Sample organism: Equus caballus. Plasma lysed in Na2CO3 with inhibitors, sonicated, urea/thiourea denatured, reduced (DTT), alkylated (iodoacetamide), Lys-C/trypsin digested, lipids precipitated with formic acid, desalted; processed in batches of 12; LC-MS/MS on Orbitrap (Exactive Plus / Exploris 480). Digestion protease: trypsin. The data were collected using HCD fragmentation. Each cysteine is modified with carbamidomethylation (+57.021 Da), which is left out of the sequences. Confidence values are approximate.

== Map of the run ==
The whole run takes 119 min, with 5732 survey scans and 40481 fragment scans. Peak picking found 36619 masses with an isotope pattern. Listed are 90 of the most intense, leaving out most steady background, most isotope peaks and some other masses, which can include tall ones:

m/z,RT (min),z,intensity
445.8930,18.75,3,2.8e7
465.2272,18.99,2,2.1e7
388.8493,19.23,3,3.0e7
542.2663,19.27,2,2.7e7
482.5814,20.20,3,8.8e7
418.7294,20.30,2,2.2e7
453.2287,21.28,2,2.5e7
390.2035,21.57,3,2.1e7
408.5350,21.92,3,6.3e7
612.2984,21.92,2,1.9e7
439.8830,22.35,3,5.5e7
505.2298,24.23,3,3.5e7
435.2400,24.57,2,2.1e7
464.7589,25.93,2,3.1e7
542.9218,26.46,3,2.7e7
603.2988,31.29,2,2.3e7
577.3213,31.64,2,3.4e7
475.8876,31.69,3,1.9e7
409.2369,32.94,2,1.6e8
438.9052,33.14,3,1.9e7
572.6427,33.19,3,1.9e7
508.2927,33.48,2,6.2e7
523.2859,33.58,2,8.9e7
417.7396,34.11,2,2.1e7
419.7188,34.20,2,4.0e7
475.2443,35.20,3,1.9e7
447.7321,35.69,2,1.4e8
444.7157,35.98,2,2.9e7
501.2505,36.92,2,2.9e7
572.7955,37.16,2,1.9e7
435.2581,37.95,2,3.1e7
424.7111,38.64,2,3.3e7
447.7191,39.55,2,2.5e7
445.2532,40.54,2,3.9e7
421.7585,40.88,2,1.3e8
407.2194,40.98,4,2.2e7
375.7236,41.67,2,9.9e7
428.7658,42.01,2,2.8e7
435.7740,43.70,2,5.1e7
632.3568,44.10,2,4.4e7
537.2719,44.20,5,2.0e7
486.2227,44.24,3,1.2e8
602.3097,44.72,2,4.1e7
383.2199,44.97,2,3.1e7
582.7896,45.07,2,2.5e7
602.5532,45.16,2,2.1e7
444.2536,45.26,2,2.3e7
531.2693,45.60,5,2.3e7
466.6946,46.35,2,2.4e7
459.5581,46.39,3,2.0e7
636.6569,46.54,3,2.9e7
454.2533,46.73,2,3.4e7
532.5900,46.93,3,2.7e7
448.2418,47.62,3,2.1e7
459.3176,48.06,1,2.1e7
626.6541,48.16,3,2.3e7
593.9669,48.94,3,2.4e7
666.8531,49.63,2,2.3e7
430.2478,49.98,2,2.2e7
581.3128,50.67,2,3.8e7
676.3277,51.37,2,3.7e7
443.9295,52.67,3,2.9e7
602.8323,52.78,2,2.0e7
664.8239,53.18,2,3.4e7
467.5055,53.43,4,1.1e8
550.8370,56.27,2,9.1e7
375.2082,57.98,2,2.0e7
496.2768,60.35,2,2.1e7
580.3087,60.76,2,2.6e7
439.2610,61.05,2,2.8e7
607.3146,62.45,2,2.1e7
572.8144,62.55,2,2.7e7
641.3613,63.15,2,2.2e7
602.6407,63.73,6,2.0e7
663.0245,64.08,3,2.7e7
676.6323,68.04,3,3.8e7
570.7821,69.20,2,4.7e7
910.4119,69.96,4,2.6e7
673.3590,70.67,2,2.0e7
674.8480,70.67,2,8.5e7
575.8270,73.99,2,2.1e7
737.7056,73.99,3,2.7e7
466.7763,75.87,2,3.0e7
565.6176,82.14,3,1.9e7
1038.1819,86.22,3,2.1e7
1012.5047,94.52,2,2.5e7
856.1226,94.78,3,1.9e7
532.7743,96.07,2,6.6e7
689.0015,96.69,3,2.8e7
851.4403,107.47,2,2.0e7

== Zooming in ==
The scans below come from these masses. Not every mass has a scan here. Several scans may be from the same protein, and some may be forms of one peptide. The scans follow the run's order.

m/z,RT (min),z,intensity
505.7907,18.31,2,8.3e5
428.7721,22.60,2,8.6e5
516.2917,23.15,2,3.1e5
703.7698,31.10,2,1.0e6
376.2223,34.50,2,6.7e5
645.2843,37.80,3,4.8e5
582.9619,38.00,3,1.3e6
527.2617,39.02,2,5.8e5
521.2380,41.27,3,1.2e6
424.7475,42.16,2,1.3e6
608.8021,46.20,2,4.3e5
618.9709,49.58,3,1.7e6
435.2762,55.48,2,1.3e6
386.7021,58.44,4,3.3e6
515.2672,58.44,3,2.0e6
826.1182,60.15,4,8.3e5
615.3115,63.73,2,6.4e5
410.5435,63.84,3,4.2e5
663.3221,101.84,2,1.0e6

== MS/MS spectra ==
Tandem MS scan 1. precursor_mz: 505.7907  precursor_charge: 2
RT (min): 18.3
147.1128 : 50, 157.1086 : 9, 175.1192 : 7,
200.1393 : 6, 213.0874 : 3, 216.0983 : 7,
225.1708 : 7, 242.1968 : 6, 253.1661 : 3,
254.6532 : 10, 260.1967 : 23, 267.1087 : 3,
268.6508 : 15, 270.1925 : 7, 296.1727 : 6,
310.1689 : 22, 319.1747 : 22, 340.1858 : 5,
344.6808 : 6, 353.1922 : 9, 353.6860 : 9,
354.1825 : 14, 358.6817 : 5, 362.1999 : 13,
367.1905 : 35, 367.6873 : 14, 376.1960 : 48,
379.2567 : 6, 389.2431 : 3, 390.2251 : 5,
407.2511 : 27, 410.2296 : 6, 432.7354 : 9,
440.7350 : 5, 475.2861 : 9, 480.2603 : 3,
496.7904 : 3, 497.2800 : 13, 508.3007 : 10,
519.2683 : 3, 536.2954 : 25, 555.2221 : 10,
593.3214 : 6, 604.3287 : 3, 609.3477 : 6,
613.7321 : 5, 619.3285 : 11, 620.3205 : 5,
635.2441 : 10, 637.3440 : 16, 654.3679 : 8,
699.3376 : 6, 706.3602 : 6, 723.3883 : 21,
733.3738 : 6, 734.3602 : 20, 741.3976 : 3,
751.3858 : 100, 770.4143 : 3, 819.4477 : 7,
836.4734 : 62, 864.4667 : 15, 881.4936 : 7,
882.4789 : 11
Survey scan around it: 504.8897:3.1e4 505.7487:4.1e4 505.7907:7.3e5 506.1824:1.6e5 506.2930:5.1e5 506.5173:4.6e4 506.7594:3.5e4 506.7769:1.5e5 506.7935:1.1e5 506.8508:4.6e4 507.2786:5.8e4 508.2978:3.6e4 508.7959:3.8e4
Likeliest peptide: RIHETNLK
Estimated probability: 0.98
Next best: none found
Matched peaks: b6 at 751.3858, a7 at 836.4734, y1 at 147.1128, b6^2 at 376.1960, b6-18^2 at 367.1905, b3 at 407.2511, b4 at 536.2954, y2 at 260.1967, b5^2 at 319.1747, b5-18^2 at 310.1689, a6 at 723.3883, b6-17 at 734.3602, b5 at 637.3440, b4^2 at 268.6508, b7 at 864.4667, precursor-17^2 at 497.2800, b5-18 at 619.3285, a4 at 508.3007, b7^2 at 432.7354, y4 at 475.2861, b2 at 270.1925, TN internal at 216.0983, a5 at 609.3477, a3 at 379.2567, a2 at 242.1968, b6-18 at 733.3738, b3-17 at 390.2251, b5-17 at 620.3205, precursor-18^2 at 496.7904, b4-17 at 519.2683, b2-17 at 253.1661, b3-18 at 389.2431, y5 at 604.3287, HE internal at 267.1087

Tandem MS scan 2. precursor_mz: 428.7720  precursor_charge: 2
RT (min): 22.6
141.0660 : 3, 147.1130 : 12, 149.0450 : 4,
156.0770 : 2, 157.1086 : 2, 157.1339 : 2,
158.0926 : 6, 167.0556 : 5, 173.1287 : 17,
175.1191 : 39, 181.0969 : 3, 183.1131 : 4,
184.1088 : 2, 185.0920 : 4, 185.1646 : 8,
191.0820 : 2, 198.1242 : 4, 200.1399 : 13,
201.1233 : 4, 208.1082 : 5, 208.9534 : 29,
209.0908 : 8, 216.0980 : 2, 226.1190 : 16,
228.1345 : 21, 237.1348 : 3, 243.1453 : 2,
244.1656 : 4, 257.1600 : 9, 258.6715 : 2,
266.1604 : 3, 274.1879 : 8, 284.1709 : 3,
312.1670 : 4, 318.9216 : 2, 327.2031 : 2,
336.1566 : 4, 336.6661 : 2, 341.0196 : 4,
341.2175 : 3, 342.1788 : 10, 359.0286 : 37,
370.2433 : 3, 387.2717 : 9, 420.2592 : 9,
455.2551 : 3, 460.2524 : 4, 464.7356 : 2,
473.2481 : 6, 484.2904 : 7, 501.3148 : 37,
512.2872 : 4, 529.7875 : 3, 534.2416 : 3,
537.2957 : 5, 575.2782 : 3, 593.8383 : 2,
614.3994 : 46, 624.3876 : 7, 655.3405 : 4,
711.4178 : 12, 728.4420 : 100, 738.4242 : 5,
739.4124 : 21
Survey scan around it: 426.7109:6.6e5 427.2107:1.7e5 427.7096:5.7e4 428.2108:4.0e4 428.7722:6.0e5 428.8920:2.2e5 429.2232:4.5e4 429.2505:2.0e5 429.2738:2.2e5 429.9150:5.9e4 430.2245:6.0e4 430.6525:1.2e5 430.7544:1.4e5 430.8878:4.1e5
Likeliest peptide: KNINIVR
Estimated probability: 0.99
Next best: none found
Matched peaks: y6 at 728.4420, y5 at 614.3994, y1 at 175.1191, y4 at 501.3148, NI internal at 228.1345, b2-17 at 226.1190, NI-28 internal at 200.1399, y6-17 at 711.4178, NIN internal at 342.1788, precursor-17^2 at 420.2592, y3 at 387.2717, y2-17 at 257.1600, y2 at 274.1879, y4-17 at 484.2904, y1-17 at 158.0926, y3-17 at 370.2433, INI internal at 341.2175, b2 at 243.1453, y1-18 at 157.1086, NIV internal at 327.2031

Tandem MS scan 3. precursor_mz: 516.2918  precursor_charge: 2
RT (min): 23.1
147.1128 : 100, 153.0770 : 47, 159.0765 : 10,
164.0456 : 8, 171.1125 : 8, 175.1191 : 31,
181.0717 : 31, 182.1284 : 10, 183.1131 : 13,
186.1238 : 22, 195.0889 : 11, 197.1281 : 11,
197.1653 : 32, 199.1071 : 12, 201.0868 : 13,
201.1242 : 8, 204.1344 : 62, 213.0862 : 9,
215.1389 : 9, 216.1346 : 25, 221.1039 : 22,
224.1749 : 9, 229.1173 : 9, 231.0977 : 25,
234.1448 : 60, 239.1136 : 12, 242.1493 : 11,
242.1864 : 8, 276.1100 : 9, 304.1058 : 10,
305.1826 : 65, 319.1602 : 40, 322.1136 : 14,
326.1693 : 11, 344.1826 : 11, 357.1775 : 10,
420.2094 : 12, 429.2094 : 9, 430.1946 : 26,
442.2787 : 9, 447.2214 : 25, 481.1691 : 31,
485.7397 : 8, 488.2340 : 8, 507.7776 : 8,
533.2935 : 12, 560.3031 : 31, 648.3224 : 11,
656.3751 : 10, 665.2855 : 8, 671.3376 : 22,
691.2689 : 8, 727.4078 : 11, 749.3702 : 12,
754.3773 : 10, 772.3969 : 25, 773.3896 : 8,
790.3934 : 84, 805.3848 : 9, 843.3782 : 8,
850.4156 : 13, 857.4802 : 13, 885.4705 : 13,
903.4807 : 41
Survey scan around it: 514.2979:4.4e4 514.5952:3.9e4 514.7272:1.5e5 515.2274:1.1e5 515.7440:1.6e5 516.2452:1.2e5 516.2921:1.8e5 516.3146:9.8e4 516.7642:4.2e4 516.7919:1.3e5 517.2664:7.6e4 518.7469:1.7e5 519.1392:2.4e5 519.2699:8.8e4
Likeliest peptide: KLTELQDGK
Estimated probability: 0.99
Next best: none found
Matched peaks: y1 at 147.1128, y7 at 790.3934, y2 at 204.1344, y8 at 903.4807, y3 at 319.1602, y5 at 560.3031, y4-17 at 430.1946, y4 at 447.2214, y2-18 at 186.1238, y6-18 at 671.3376, b8 at 885.4705, LTE internal at 344.1826, LTE-18 internal at 326.1693, LQD internal at 357.1775, y4-18 at 429.2094, b2-18 at 224.1749, b2 at 242.1864, precursor-17^2 at 507.7776

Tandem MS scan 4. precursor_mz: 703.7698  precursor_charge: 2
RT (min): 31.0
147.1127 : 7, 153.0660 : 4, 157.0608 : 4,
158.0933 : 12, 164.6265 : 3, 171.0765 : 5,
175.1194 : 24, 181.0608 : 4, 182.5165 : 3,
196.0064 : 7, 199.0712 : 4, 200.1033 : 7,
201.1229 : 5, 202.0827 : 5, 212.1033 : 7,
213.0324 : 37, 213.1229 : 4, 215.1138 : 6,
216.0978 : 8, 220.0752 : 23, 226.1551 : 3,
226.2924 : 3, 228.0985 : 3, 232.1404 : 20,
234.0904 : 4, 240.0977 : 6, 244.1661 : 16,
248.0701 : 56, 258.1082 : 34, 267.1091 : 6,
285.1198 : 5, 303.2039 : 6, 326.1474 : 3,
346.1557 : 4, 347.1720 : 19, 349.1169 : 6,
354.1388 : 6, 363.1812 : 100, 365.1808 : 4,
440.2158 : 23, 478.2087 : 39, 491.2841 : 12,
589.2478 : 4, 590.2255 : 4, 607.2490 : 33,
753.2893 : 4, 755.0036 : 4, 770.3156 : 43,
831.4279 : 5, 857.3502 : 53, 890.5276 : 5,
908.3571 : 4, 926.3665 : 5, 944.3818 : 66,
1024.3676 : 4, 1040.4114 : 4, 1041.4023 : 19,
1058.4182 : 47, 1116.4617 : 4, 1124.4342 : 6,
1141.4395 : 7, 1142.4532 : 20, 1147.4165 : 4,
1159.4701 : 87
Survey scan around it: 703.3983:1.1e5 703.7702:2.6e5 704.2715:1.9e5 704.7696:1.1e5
Likeliest peptide: SCTNSSYEDMGR
Estimated probability: 0.99
Next best: none found
Matched peaks: y3 at 363.1812, y10 at 1159.4701, y8 at 944.3818, b2 at 248.0701, y7 at 857.3502, y9 at 1058.4182, y6 at 770.3156, y4 at 478.2087, y5 at 607.2490, y1 at 175.1194, a2 at 220.0752, y2 at 232.1404, y10-17 at 1142.4532, y9-17 at 1041.4023, y1-17 at 158.0933, TN internal at 216.0978, y2-17 at 215.1138, b3 at 349.1169, y8-18 at 926.3665, NS internal at 202.0827, y9-18 at 1040.4114, y6-17 at 753.2893, y3-17 at 346.1557, y5-17 at 590.2255

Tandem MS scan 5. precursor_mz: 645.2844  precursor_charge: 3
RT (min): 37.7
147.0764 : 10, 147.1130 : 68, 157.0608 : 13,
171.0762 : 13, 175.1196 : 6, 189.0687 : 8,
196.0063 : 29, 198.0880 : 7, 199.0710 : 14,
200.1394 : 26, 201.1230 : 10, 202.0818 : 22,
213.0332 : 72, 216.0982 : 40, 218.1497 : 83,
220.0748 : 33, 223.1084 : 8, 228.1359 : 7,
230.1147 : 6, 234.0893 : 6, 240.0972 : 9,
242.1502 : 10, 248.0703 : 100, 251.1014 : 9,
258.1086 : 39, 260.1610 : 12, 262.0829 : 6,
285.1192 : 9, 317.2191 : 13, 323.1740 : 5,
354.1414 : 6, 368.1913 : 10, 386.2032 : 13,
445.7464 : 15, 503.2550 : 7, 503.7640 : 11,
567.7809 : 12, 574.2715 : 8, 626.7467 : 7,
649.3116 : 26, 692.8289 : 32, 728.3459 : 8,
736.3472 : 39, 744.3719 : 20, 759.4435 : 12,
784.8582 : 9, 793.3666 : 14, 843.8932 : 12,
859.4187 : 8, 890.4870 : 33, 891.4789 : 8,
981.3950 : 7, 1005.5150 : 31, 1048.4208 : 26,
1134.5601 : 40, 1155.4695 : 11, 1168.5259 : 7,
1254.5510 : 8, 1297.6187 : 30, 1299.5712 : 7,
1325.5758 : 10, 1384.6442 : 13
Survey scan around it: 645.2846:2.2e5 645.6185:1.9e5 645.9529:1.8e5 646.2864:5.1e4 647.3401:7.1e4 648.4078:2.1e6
Compared with scan 4, this peptide measures about 527.31 Da heavier. The peaks in common include scan 4's b2. Moved by the same mass: scan 4's y2 to 759.4435 (y8 here), y3 to 890.4870 (y9 here), y4 to 1005.5150 (y10 here), y5 to 1134.5601 (y11 here), y6 to 1297.6187 (y12 here).
Likeliest peptide: SCTNSSYEDMGRSAAVAK
Estimated probability: 0.99
Next best: none found
Matched peaks: b2 at 248.0703, y2 at 218.1497, y1 at 147.1130, TN internal at 216.0982, y11 at 1134.5601, y14^2 at 736.3472, y9 at 890.4870, a2 at 220.0748, y13^2 at 692.8289, y10 at 1005.5150, y12 at 1297.6187, y12^2 at 649.3116, y2-18 at 200.1394, NS internal at 202.0818, y9^2 at 445.7464, y15^2 at 793.3666, y3 at 317.2191, y13 at 1384.6442, y16^2 at 843.8932, y8 at 759.4435, y11^2 at 567.7809, AAV internal at 242.1502, y2-17 at 201.1230, y15-17^2 at 784.8582, SY internal at 251.1014, SY-28 internal at 223.1084, MG internal at 189.0687, TN-18 internal at 198.0880, y10^2 at 503.2550, CT-28 internal at 234.0893, CT internal at 262.0829, SAA internal at 230.1147

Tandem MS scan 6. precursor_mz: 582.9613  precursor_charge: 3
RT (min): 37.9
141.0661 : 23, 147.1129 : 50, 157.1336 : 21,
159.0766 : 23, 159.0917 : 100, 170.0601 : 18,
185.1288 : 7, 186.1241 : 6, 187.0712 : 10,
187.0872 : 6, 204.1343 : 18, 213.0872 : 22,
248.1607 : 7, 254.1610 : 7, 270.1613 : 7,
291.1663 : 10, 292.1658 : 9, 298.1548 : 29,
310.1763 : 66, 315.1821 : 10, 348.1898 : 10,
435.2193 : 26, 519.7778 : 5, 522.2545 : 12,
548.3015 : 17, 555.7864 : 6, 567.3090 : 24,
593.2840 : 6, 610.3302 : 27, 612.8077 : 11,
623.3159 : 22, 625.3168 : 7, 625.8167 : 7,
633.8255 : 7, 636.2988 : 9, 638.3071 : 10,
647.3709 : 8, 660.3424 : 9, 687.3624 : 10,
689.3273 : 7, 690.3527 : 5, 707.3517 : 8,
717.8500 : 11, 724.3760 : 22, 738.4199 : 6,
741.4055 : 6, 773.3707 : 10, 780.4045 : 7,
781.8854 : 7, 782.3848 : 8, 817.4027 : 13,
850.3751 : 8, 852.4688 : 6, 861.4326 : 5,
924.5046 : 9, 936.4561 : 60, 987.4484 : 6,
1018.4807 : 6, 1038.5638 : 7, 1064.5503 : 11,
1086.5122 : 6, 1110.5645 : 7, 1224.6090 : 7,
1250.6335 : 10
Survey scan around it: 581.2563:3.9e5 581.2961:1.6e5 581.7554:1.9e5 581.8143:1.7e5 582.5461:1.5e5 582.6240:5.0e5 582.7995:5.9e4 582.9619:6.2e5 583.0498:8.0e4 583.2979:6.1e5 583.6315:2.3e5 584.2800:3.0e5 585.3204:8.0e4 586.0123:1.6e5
Likeliest peptide: IAQDADCRAVVISGSGK
Estimated probability: 0.90
Next best: none found
Matched peaks: y1 at 147.1129, y5 at 435.2193, y11^2 at 567.3090, a2 at 157.1336, y2 at 204.1343, y6 at 548.3015, y16^2 at 817.4027, y14^2 at 717.8500, y4 at 348.1898, y15-17^2 at 773.3707, y3 at 291.1663, y7-18^2 at 315.1821, y13^2 at 660.3424, y15^2 iso1 at 782.3848, y7 at 647.3709, b2 at 185.1288, y15^2 at 781.8854, y2-18 at 186.1241

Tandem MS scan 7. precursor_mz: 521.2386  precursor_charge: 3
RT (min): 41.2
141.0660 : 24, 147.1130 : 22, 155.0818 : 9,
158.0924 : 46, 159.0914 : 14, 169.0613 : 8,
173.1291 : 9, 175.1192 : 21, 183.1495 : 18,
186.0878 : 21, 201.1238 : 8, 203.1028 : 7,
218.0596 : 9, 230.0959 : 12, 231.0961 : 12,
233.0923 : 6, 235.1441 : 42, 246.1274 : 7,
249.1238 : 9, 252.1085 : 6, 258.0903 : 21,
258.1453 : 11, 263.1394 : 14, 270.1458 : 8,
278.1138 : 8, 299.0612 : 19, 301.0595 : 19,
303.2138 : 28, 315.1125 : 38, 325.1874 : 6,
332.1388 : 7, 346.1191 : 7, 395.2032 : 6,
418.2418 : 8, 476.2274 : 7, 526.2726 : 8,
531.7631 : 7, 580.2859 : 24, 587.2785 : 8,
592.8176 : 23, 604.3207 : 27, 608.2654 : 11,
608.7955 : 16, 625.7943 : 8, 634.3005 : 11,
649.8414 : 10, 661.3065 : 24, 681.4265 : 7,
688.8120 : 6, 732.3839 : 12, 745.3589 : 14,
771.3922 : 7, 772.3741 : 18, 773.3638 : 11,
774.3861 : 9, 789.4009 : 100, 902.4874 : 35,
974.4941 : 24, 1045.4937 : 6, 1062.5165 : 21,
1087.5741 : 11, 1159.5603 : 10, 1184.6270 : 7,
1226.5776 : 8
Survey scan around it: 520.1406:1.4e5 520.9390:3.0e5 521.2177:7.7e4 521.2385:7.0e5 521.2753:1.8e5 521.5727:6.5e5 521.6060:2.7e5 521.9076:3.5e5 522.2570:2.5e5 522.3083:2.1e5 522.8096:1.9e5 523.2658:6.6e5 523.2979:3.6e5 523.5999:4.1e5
Likeliest peptide: NACGPCIGQWDRK
Estimated probability: 0.99
Next best: none found
Matched peaks: y6 at 789.4009, a2 at 158.0924, CGP internal at 315.1125, y7 at 902.4874, y2 at 303.2138, y4 at 604.3207, y9^2 at 580.2859, y1 at 147.1130, b2 at 186.0878, y8 at 1062.5165, PC internal at 258.0903, y6-17 at 772.3741, y10^2 at 608.7955, immonium W at 159.0914, PC-28 internal at 230.0959, y5 at 732.3839, y9 at 1159.5603, CG internal at 218.0596, GP internal at 155.0818, y3 at 418.2418, b2-17 at 169.0613, y8^2 at 531.7631, y6-18 at 771.3922, b3 at 346.1191, y6^2 at 395.2032, y11^2 at 688.8120, y8-17 at 1045.4937

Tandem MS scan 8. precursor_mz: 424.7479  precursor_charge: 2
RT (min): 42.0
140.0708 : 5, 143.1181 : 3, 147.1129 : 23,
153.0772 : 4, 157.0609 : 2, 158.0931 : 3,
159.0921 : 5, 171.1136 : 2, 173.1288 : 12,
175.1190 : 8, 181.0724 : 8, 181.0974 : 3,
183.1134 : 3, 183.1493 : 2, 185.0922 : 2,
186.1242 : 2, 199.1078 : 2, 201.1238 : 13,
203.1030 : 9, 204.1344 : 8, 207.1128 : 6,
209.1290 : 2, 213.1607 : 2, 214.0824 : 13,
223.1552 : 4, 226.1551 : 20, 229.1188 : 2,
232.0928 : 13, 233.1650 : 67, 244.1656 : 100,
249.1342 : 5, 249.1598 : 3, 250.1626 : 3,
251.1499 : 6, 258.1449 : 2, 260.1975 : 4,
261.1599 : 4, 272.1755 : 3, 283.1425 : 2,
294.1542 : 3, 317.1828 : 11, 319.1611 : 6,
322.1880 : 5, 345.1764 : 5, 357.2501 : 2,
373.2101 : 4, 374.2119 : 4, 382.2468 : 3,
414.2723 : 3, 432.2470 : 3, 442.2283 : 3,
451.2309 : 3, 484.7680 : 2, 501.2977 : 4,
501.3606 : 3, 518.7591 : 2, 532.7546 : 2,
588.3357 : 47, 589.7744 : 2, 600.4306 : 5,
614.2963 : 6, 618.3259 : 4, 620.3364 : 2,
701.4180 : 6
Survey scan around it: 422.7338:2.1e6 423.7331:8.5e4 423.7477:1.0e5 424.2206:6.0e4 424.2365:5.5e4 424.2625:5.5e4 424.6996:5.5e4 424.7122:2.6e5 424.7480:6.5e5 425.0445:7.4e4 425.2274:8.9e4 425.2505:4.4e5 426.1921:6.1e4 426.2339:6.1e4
Likeliest peptide: FISSGLPK
Estimated probability: 0.99
Next best: none found
Matched peaks: y2 at 244.1656, a2 at 233.1650, y6 at 588.3357, y1 at 147.1129, y2-18 at 226.1551, IS internal at 201.1238, SSG-18 internal at 214.0824, SSG internal at 232.0928, IS-28 internal at 173.1288, y7 at 701.4180, ISSG internal at 345.1764, b2 at 261.1599, GL-28 internal at 143.1181, IS-18 internal at 183.1134, y4 at 414.2723, GL internal at 171.1136, SGL internal at 258.1449, y3 at 357.2501

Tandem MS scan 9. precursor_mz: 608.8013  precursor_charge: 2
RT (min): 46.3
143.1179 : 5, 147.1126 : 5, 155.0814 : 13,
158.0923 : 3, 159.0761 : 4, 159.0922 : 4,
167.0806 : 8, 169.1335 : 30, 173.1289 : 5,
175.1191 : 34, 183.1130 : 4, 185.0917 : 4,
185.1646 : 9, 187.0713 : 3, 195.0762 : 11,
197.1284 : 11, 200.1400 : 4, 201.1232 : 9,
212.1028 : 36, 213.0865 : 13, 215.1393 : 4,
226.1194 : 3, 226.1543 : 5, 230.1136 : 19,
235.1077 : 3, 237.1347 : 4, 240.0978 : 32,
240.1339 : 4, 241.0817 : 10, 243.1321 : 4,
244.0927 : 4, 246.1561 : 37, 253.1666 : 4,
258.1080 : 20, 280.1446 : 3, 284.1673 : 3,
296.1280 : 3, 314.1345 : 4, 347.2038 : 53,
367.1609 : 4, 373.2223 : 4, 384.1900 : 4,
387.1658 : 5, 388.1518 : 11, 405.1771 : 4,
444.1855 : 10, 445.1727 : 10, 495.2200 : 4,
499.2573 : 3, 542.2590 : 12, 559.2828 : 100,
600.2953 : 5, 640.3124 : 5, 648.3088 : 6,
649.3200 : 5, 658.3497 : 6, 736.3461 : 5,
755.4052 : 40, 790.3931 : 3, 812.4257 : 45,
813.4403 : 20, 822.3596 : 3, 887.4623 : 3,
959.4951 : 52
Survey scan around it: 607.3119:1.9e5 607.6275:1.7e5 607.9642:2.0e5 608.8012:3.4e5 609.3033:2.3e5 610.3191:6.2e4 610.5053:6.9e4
Likeliest peptide: QEFGPVPDTAR
Estimated probability: 0.99
Next best: none found
Matched peaks: y5 at 559.2828, y3 at 347.2038, y9 at 959.4951, y8 at 812.4257, y7 at 755.4052, y2 at 246.1561, y1 at 175.1191, b2-18 at 240.0978, PV-28 internal at 169.1335, b2 at 258.1080, a2 at 230.1136, PD internal at 213.0865, GP internal at 155.0814, y5-17 at 542.2590, PV internal at 197.1284, b3-17 at 388.1518, b4-18 at 444.1855, b2-17 at 241.0817, b4-17 at 445.1727, y6 at 658.3497, b6-18 at 640.3124, b3-18 at 387.1658, b3 at 405.1771, PDT internal at 314.1345, PD-28 internal at 185.0917, y5^2 at 280.1446, y1-17 at 158.0923

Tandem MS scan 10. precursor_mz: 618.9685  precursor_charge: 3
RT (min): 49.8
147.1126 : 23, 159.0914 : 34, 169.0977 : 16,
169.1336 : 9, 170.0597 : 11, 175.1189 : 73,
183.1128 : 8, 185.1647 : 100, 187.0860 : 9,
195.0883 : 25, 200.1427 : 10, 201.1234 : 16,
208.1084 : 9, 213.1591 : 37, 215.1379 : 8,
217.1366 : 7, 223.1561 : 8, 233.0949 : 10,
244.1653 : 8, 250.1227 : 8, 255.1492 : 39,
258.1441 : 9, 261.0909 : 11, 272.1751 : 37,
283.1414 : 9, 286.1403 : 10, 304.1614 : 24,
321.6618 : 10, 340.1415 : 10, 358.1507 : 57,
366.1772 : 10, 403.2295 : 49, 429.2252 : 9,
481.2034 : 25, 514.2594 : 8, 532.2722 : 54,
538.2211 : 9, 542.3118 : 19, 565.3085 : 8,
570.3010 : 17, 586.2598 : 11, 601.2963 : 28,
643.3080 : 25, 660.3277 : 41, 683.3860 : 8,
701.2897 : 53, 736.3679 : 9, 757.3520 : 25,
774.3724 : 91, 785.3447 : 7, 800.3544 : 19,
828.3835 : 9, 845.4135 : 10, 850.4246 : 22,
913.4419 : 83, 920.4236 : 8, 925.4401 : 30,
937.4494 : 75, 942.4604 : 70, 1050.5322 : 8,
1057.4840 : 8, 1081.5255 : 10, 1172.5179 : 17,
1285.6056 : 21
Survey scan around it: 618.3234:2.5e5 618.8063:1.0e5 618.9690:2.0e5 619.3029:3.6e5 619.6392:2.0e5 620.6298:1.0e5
Likeliest peptide: IVYGHLDDPANQEVER
Estimated probability: 0.99
Next best: none found
Matched peaks: a2 at 185.1647, y6 at 774.3724, b8 at 913.4419, y1 at 175.1189, y8 at 942.4604, YGH internal at 358.1507, y4 at 532.2722, y3 at 403.2295, y5 at 660.3277, b2 at 213.1591, y8-17 at 925.4401, y6-17 at 757.3520, y11^2 at 643.3080, GH internal at 195.0883, HLDD internal at 481.2034, y2 at 304.1614, y11 at 1285.6056, a5 at 542.3118, y10 at 1172.5179, b5 at 570.3010, PA internal at 169.0977, y7 at 845.4135, y5-18^2 at 321.6618, HLD internal at 366.1772, b10 at 1081.5255, PAN internal at 283.1414, y7-17 at 828.3835, y9 at 1057.4840, b6 at 683.3860, y4-18 at 514.2594

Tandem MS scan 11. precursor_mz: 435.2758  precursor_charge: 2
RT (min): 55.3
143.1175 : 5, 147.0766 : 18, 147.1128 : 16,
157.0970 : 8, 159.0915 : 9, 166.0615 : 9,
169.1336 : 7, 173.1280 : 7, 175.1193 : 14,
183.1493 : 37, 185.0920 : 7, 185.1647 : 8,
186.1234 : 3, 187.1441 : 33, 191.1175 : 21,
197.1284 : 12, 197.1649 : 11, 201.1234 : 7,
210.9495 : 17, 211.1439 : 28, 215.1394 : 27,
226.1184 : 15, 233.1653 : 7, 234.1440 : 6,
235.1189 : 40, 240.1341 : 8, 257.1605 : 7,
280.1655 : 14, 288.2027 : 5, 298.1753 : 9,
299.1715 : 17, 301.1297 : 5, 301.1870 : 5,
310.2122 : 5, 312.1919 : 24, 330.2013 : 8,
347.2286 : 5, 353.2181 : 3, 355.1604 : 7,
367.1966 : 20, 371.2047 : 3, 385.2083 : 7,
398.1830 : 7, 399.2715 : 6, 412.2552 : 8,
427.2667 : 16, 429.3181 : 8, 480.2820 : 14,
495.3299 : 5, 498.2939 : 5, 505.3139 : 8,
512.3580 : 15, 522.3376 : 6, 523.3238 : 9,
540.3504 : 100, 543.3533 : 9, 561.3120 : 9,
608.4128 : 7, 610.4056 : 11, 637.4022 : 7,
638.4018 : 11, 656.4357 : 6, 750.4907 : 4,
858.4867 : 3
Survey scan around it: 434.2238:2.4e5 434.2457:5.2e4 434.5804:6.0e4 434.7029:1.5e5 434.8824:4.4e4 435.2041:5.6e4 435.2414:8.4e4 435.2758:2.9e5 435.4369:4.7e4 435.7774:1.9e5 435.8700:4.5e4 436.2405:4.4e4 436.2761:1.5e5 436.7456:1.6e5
Likeliest peptide: KQGLLPLT
Estimated probability: 0.98
Next best: none found
Matched peaks: b5 at 540.3504, y2-18 at 215.1394, y3-18 at 312.1919, QGL internal at 299.1715, b4 at 427.2667, a5 at 512.3580, b5-17 at 523.3238, y3 at 330.2013, QGLL internal at 412.2552, b2-17 at 240.1341, b2 at 257.1605, b6 at 637.4022, b5-18 at 522.3376, a4 at 399.2715, b7 at 750.4907

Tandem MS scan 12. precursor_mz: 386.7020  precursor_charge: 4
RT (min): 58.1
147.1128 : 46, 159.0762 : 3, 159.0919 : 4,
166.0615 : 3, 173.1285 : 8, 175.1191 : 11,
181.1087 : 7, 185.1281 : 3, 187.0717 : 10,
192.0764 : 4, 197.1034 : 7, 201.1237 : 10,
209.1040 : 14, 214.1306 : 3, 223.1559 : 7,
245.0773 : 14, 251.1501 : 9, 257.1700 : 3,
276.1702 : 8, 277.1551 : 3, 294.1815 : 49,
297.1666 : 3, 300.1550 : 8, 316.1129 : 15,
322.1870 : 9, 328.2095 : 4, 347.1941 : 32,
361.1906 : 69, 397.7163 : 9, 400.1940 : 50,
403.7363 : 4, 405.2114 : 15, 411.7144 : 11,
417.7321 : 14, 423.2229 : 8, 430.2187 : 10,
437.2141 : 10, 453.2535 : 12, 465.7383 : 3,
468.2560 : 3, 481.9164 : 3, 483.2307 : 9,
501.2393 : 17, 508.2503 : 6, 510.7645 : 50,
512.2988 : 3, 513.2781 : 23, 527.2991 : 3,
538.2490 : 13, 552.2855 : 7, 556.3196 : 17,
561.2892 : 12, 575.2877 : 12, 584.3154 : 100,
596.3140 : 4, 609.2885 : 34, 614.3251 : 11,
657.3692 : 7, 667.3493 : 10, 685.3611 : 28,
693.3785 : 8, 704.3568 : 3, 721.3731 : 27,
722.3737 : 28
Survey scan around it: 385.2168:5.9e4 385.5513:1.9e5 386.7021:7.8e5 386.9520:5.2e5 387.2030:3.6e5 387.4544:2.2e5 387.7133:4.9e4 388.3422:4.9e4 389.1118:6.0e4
Likeliest peptide: TGRADIAHLADEFK
Estimated probability: 0.99
Next best: none found
Matched peaks: GRAD internal at 400.1940, y2 at 294.1815, y1 at 147.1128, y5 at 609.2885, b7 at 685.3611, y6 at 722.3737, y9-18^2 at 513.2781, b5 at 501.2393, ADE internal at 316.1129, y3-18 at 405.2114, y4 at 538.2490, b11^2 at 561.2892, b8^2 at 411.7144, b6 at 614.3251, DIAH internal at 437.2141, y7^2 at 430.2187, b7-18 at 667.3493, IAH internal at 322.1870, b5-18 at 483.2307, ADI internal at 300.1550, y3 at 423.2229, y2-18 at 276.1702, b11-18^2 at 552.2855, a7 at 657.3692, b6-18 at 596.3140, y8^2 at 465.7383, y6-18 at 704.3568, b3-18 at 297.1666, b9^2 at 468.2560, b2 at 159.0762, y2-17 at 277.1551

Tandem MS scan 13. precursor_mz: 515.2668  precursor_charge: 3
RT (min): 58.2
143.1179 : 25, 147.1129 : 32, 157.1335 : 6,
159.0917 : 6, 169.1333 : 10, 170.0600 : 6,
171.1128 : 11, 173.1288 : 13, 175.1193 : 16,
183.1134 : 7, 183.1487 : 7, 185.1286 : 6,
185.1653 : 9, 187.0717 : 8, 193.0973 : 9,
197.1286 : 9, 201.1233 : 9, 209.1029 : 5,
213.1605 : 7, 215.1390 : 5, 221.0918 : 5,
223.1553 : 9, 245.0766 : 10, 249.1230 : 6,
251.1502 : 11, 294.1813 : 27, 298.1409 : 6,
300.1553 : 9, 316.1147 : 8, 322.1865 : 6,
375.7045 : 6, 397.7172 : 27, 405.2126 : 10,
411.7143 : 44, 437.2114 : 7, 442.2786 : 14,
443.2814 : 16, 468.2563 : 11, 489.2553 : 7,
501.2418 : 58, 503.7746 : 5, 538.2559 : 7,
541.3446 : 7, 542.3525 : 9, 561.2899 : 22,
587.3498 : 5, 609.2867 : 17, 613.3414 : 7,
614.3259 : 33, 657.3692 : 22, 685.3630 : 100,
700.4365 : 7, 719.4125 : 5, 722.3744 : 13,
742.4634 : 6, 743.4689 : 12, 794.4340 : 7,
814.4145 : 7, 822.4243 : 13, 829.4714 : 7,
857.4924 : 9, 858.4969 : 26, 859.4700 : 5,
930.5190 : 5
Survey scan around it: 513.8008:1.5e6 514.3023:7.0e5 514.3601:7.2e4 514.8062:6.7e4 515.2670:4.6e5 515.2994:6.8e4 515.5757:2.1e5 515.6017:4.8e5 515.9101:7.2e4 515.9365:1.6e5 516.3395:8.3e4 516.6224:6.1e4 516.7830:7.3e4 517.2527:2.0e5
The same neutral mass as scan 12, at another charge and at about the same time. The peaks in common include scan 12's b8^2, b9^2, b11^2, y1, y2, y4, y5 and y6.
Likeliest peptide: TGRADIAHLADEFK
Estimated probability: 0.99
Next best: none found
Matched peaks: b7 at 685.3630, b5 at 501.2418, b8^2 at 411.7143, b6 at 614.3259, y1 at 147.1129, y2 at 294.1813, a7 at 657.3692, b11^2 at 561.2899, y5 at 609.2867, b8 at 822.4243, y6 at 722.3744, b9^2 at 468.2563, HL internal at 251.1502, y3-18 at 405.2126, DE internal at 245.0766, ADI internal at 300.1553, HL-28 internal at 223.1553, AD internal at 187.0717, ADE internal at 316.1147, y4 at 538.2559, DIAH internal at 437.2114, IA internal at 185.1286, IAH internal at 322.1865, IA-28 internal at 157.1335, AH internal at 209.1029, b10^2 at 503.7746

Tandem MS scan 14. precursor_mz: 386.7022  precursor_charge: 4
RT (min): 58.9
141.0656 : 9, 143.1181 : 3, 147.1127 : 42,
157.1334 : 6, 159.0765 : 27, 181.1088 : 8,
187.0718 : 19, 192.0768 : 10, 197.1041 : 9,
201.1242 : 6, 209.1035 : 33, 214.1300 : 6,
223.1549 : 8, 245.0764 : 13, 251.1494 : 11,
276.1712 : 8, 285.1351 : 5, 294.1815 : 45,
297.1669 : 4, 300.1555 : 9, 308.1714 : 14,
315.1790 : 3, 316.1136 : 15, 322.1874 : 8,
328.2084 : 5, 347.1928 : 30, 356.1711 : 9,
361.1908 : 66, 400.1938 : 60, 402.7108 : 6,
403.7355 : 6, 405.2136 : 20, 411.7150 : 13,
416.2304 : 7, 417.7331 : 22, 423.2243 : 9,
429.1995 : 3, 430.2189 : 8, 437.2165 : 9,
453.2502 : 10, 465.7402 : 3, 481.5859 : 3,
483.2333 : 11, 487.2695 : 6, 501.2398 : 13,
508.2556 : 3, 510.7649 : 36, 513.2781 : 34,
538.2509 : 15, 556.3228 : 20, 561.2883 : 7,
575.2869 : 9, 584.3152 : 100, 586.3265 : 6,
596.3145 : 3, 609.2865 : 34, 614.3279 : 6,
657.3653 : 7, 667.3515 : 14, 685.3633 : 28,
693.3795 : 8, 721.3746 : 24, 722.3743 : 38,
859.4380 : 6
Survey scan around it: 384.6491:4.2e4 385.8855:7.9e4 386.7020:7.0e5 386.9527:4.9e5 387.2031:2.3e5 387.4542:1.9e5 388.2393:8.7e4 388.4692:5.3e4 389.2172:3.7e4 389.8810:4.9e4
The same precursor as scan 12. Shared peaks include that scan's y1, y2, y3, y4, y5, y6, y7^2 and y8^2.
Likeliest peptide: TGRADIAHLADEFK
Estimated probability: 0.99
Next best: none found
Matched peaks: GRAD internal at 400.1938, y2 at 294.1815, y1 at 147.1127, y6 at 722.3743, y5 at 609.2865, y9-18^2 at 513.2781, b7 at 685.3633, b2 at 159.0765, y3-18 at 405.2136, y4 at 538.2509, ADE internal at 316.1136, b7-18 at 667.3515, b5 at 501.2398, b8^2 at 411.7150, b5-18 at 483.2333, ADI internal at 300.1555, DIAH internal at 437.2165, y3 at 423.2243, b2-18 at 141.0656, IAH internal at 322.1874, y7^2 at 430.2189, y2-18 at 276.1712, b11^2 at 561.2883, a7 at 657.3653, b6 at 614.3279, y7 at 859.4380, b8-18^2 at 402.7108, b3-18 at 297.1669, LADE internal at 429.1995, b6-18 at 596.3145, y8^2 at 465.7402, b3 at 315.1790, y13^3 at 481.5859

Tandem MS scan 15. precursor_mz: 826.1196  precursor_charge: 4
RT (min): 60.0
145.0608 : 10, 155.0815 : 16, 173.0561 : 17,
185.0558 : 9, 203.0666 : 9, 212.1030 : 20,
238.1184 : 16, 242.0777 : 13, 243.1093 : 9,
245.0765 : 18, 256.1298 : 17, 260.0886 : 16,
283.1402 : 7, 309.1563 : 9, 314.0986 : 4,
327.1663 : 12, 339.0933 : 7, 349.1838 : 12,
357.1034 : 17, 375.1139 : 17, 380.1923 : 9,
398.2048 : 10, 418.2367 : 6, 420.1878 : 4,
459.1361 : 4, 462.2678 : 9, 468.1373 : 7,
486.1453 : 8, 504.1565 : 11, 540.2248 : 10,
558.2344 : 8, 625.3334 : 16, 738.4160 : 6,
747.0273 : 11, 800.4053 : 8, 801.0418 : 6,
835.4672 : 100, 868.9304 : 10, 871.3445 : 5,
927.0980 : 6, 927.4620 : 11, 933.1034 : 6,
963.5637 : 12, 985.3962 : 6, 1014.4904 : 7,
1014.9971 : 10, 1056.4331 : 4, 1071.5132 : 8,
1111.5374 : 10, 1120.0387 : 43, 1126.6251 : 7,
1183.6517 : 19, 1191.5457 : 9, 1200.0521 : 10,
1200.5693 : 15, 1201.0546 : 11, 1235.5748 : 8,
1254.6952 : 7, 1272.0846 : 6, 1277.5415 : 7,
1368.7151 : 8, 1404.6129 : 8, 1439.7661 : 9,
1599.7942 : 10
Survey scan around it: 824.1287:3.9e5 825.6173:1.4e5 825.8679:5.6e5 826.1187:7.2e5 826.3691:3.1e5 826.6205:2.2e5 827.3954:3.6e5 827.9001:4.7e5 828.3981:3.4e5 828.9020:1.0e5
Likeliest peptide: DGSDEPGTAACPNGSFHCANAGYKPLYISSR isolated at M+2
Estimated probability: 0.99
Next best: none found
Matched peaks: y7 at 835.4672, y20^2 at 1120.0387, PN internal at 212.1030, y10 at 1183.6517, DE internal at 245.0765, b4-18 at 357.1034, b4 at 375.1139, PGT internal at 256.1298, b2 at 173.0561, PGT-18 internal at 238.1184, b3 at 260.0886, PG internal at 155.0815, y5 at 625.3334, b3-18 at 242.0777, y3 at 349.1838, y8 at 963.5637, PGTA internal at 327.1663, b5 at 504.1565, y20^3 at 747.0273, y18^2 iso1 at 1014.9971, y21^2 at 1200.0521, y15^2 at 868.9304, y14 at 1599.7942, a2 at 145.0608, PGTAA internal at 398.2048, y20-17^2 at 1111.5374, y4 at 462.2678, SD-18 internal at 185.0558, SD internal at 203.0666, y21-17^2 at 1191.5457, y13 at 1439.7661, NAG internal at 243.1093, PGTAAC internal at 558.2344, b5-18 at 486.1453, y22^2 at 1235.5748, y14^2 at 800.4053, y19^2 at 1071.5132, y12 at 1368.7151, y11 at 1254.6952, y9 at 1126.6251, y18^2 at 1014.4904, y6 at 738.4160, y7^2 at 418.2367

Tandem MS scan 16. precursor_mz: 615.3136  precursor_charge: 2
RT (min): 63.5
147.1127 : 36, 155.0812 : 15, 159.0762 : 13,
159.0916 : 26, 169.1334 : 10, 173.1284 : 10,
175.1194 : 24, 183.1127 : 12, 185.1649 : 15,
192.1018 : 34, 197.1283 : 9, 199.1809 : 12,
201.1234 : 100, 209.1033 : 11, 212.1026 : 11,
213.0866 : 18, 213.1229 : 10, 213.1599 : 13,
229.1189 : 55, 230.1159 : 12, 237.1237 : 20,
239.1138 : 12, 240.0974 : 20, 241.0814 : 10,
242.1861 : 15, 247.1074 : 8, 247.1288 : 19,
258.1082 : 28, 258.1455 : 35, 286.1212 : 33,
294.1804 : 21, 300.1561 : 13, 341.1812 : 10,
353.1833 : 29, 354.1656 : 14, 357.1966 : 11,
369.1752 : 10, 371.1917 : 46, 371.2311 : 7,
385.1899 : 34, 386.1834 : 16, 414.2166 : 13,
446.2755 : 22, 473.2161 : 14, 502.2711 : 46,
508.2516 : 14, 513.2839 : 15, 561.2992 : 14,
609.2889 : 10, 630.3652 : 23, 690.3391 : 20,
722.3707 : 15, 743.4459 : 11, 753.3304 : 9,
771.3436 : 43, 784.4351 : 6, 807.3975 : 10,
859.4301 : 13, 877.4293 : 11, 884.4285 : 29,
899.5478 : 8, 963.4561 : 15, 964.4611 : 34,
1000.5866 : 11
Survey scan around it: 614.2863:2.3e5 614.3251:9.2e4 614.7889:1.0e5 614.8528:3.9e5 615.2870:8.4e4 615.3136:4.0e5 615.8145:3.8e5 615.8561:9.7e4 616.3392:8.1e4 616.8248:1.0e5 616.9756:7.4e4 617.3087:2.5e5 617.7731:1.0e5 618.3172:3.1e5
Against scan 13, the neutral mass is about 314.17 Da lighter. Shared peaks include scan 13's y1, y2, y5 and y6. Moved by the same mass: scan 13's b6 to 300.1561 (b3 here), b7 to 371.1917 (b4 here), b8 to 508.2516 (b5 here).
Likeliest peptide: ADIAHLADEFK
Estimated probability: 0.99
Next best: none found
Matched peaks: b4 at 371.1917, y1 at 147.1127, b4-18 at 353.1833, y2 at 294.1804, y6 at 722.3707, b5 at 508.2516, b3 at 300.1561, a2 at 159.0762, y7 at 859.4301, y5 at 609.2889, b8 at 807.3975

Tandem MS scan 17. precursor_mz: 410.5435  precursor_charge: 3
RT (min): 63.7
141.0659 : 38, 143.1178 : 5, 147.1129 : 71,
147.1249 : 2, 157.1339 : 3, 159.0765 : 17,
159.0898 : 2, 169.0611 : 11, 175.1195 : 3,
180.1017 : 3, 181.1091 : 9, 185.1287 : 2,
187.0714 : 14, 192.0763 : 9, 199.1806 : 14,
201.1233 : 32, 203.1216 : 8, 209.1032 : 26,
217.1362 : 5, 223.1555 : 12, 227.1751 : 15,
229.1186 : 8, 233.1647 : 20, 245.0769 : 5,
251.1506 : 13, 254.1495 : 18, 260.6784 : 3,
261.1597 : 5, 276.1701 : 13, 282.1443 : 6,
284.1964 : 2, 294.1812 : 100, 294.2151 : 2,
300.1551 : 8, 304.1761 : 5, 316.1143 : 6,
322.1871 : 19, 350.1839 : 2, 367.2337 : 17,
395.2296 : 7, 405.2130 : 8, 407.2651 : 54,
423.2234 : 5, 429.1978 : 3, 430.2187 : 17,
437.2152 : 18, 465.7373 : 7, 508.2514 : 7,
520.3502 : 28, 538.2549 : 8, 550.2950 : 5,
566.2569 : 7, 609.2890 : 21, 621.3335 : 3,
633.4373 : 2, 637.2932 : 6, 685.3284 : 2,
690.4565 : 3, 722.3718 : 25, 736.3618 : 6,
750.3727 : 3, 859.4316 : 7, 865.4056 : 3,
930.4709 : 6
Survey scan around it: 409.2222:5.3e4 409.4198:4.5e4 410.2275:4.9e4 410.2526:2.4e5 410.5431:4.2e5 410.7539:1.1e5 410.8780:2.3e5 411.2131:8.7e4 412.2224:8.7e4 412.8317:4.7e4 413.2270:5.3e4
The same neutral mass as scan 16, in a different charge state and at about the same time. Shared peaks include scan 16's b3, b5, y1, y2, y5, y6 and y7.
Likeliest peptide: ADIAHLADEFK
Estimated probability: 0.99
Next best: none found
Matched peaks: y2 at 294.1812, y1 at 147.1129, DI-28 internal at 201.1233, AH internal at 209.1032, y6 at 722.3718, y5 at 609.2890, IAH internal at 322.1871, DIAH internal at 437.2152, y7^2 at 430.2187, a2 at 159.0765, b2 at 187.0714, HL internal at 251.1506, y2-18 at 276.1701, HL-28 internal at 223.1555, b2-18 at 169.0611, AH-28 internal at 181.1091, b3 at 300.1551, y3-18 at 405.2130, y4 at 538.2549, DI internal at 229.1186, y7 at 859.4316, b5 at 508.2514, y8^2 at 465.7373, ADE internal at 316.1143, b3-18 at 282.1443, y8 at 930.4709, y3 at 423.2234, DE internal at 245.0769, LADE internal at 429.1978, b6 at 621.3335, IA-28 internal at 157.1339, IA internal at 185.1287

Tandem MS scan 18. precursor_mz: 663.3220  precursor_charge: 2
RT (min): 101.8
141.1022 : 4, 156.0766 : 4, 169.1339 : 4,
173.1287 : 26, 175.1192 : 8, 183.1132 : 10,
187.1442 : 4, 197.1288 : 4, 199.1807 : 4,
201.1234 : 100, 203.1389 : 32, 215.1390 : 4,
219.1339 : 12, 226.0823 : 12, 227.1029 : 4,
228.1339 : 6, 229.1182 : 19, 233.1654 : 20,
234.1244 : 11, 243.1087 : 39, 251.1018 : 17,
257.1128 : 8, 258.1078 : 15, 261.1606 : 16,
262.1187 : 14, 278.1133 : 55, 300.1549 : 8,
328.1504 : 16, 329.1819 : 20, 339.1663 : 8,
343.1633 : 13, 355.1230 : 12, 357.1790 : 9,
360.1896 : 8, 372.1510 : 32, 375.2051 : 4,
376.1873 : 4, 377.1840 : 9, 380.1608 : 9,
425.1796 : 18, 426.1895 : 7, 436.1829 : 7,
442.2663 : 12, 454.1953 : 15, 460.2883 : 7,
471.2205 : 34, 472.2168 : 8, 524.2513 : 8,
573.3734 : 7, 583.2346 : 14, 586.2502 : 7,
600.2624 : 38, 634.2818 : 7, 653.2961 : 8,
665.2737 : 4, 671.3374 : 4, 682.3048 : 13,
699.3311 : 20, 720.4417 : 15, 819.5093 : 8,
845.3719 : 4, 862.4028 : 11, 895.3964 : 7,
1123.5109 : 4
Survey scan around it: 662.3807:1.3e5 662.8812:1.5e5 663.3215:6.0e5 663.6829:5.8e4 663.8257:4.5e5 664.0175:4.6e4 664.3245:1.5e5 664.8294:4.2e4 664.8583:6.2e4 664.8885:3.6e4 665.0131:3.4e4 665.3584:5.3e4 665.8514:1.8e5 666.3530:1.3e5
Likeliest peptide: DINQEVYNFLA
Estimated probability: 0.99
Next best: none found
Matched peaks: a2 at 201.1234, b5 at 600.2624, b4 at 471.2205, NQE internal at 372.1510, y2 at 203.1389, b6 at 699.3311, b2 at 229.1182, YNF internal at 425.1796, b4-17 at 454.1953, b5-17 at 583.2346, b3 at 343.1633, b6-17 at 682.3048, b7 at 862.4028, QEV internal at 357.1790, VYN internal at 377.1840, VYNF internal at 524.2513, QEV-18 internal at 339.1663, a6 at 671.3374, b9 at 1123.5109, b7-17 at 845.3719, NFL internal at 375.2051

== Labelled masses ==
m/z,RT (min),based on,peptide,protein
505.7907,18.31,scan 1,RIHETNLK,ACO2
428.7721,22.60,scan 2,KNINIVR,ACO2
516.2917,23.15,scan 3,KLTELQDGK,PRKCSH
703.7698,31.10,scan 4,SCTNSSYEDMGR,ACO2
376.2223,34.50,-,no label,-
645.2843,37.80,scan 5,SCTNSSYEDMGRSAAVAK,ACO2
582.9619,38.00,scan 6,IAQDADCRAVVISGSGK,ECH1
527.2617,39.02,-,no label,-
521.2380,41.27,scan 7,NACGPCIGQWDRK,ACO2
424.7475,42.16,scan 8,FISSGLPK,ACO2
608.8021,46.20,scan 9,QEFGPVPDTAR,ACO2
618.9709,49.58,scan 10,IVYGHLDDPANQEVER,ACO2
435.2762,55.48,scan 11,KQGLLPLT,ACO2
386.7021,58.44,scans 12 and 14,TGRADIAHLADEFK,ACO2
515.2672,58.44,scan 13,TGRADIAHLADEFK,ACO2
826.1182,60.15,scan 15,DGSDEPGTAACPNGSFHCANAGYKPLYISSR isolated at M+2,PRKCSH
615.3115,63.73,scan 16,ADIAHLADEFK,ACO2
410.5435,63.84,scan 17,ADIAHLADEFK,ACO2
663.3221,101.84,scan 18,DINQEVYNFLA,ACO2

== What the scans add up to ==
- Scans 1, 2, 4, 5, 7, 8, 9, 10, 11, 12, 13, 14, 16, 17 and 18: 12 peptides of Aconitate hydratase, mitochondrial (ACO2, A0A9L0RDF4). These scans cover residues 81-87, 100-115, 141-148, 176-186, 341-354, 415-432, 477-489, 669-679 and 724-739 of its 812 residues.
- Scans 3 and 15: 2 peptides of Glucosidase 2 subunit beta (PRKCSH, F6WTL6). These scans cover residues 164-194 and 262-270 of its 640 residues.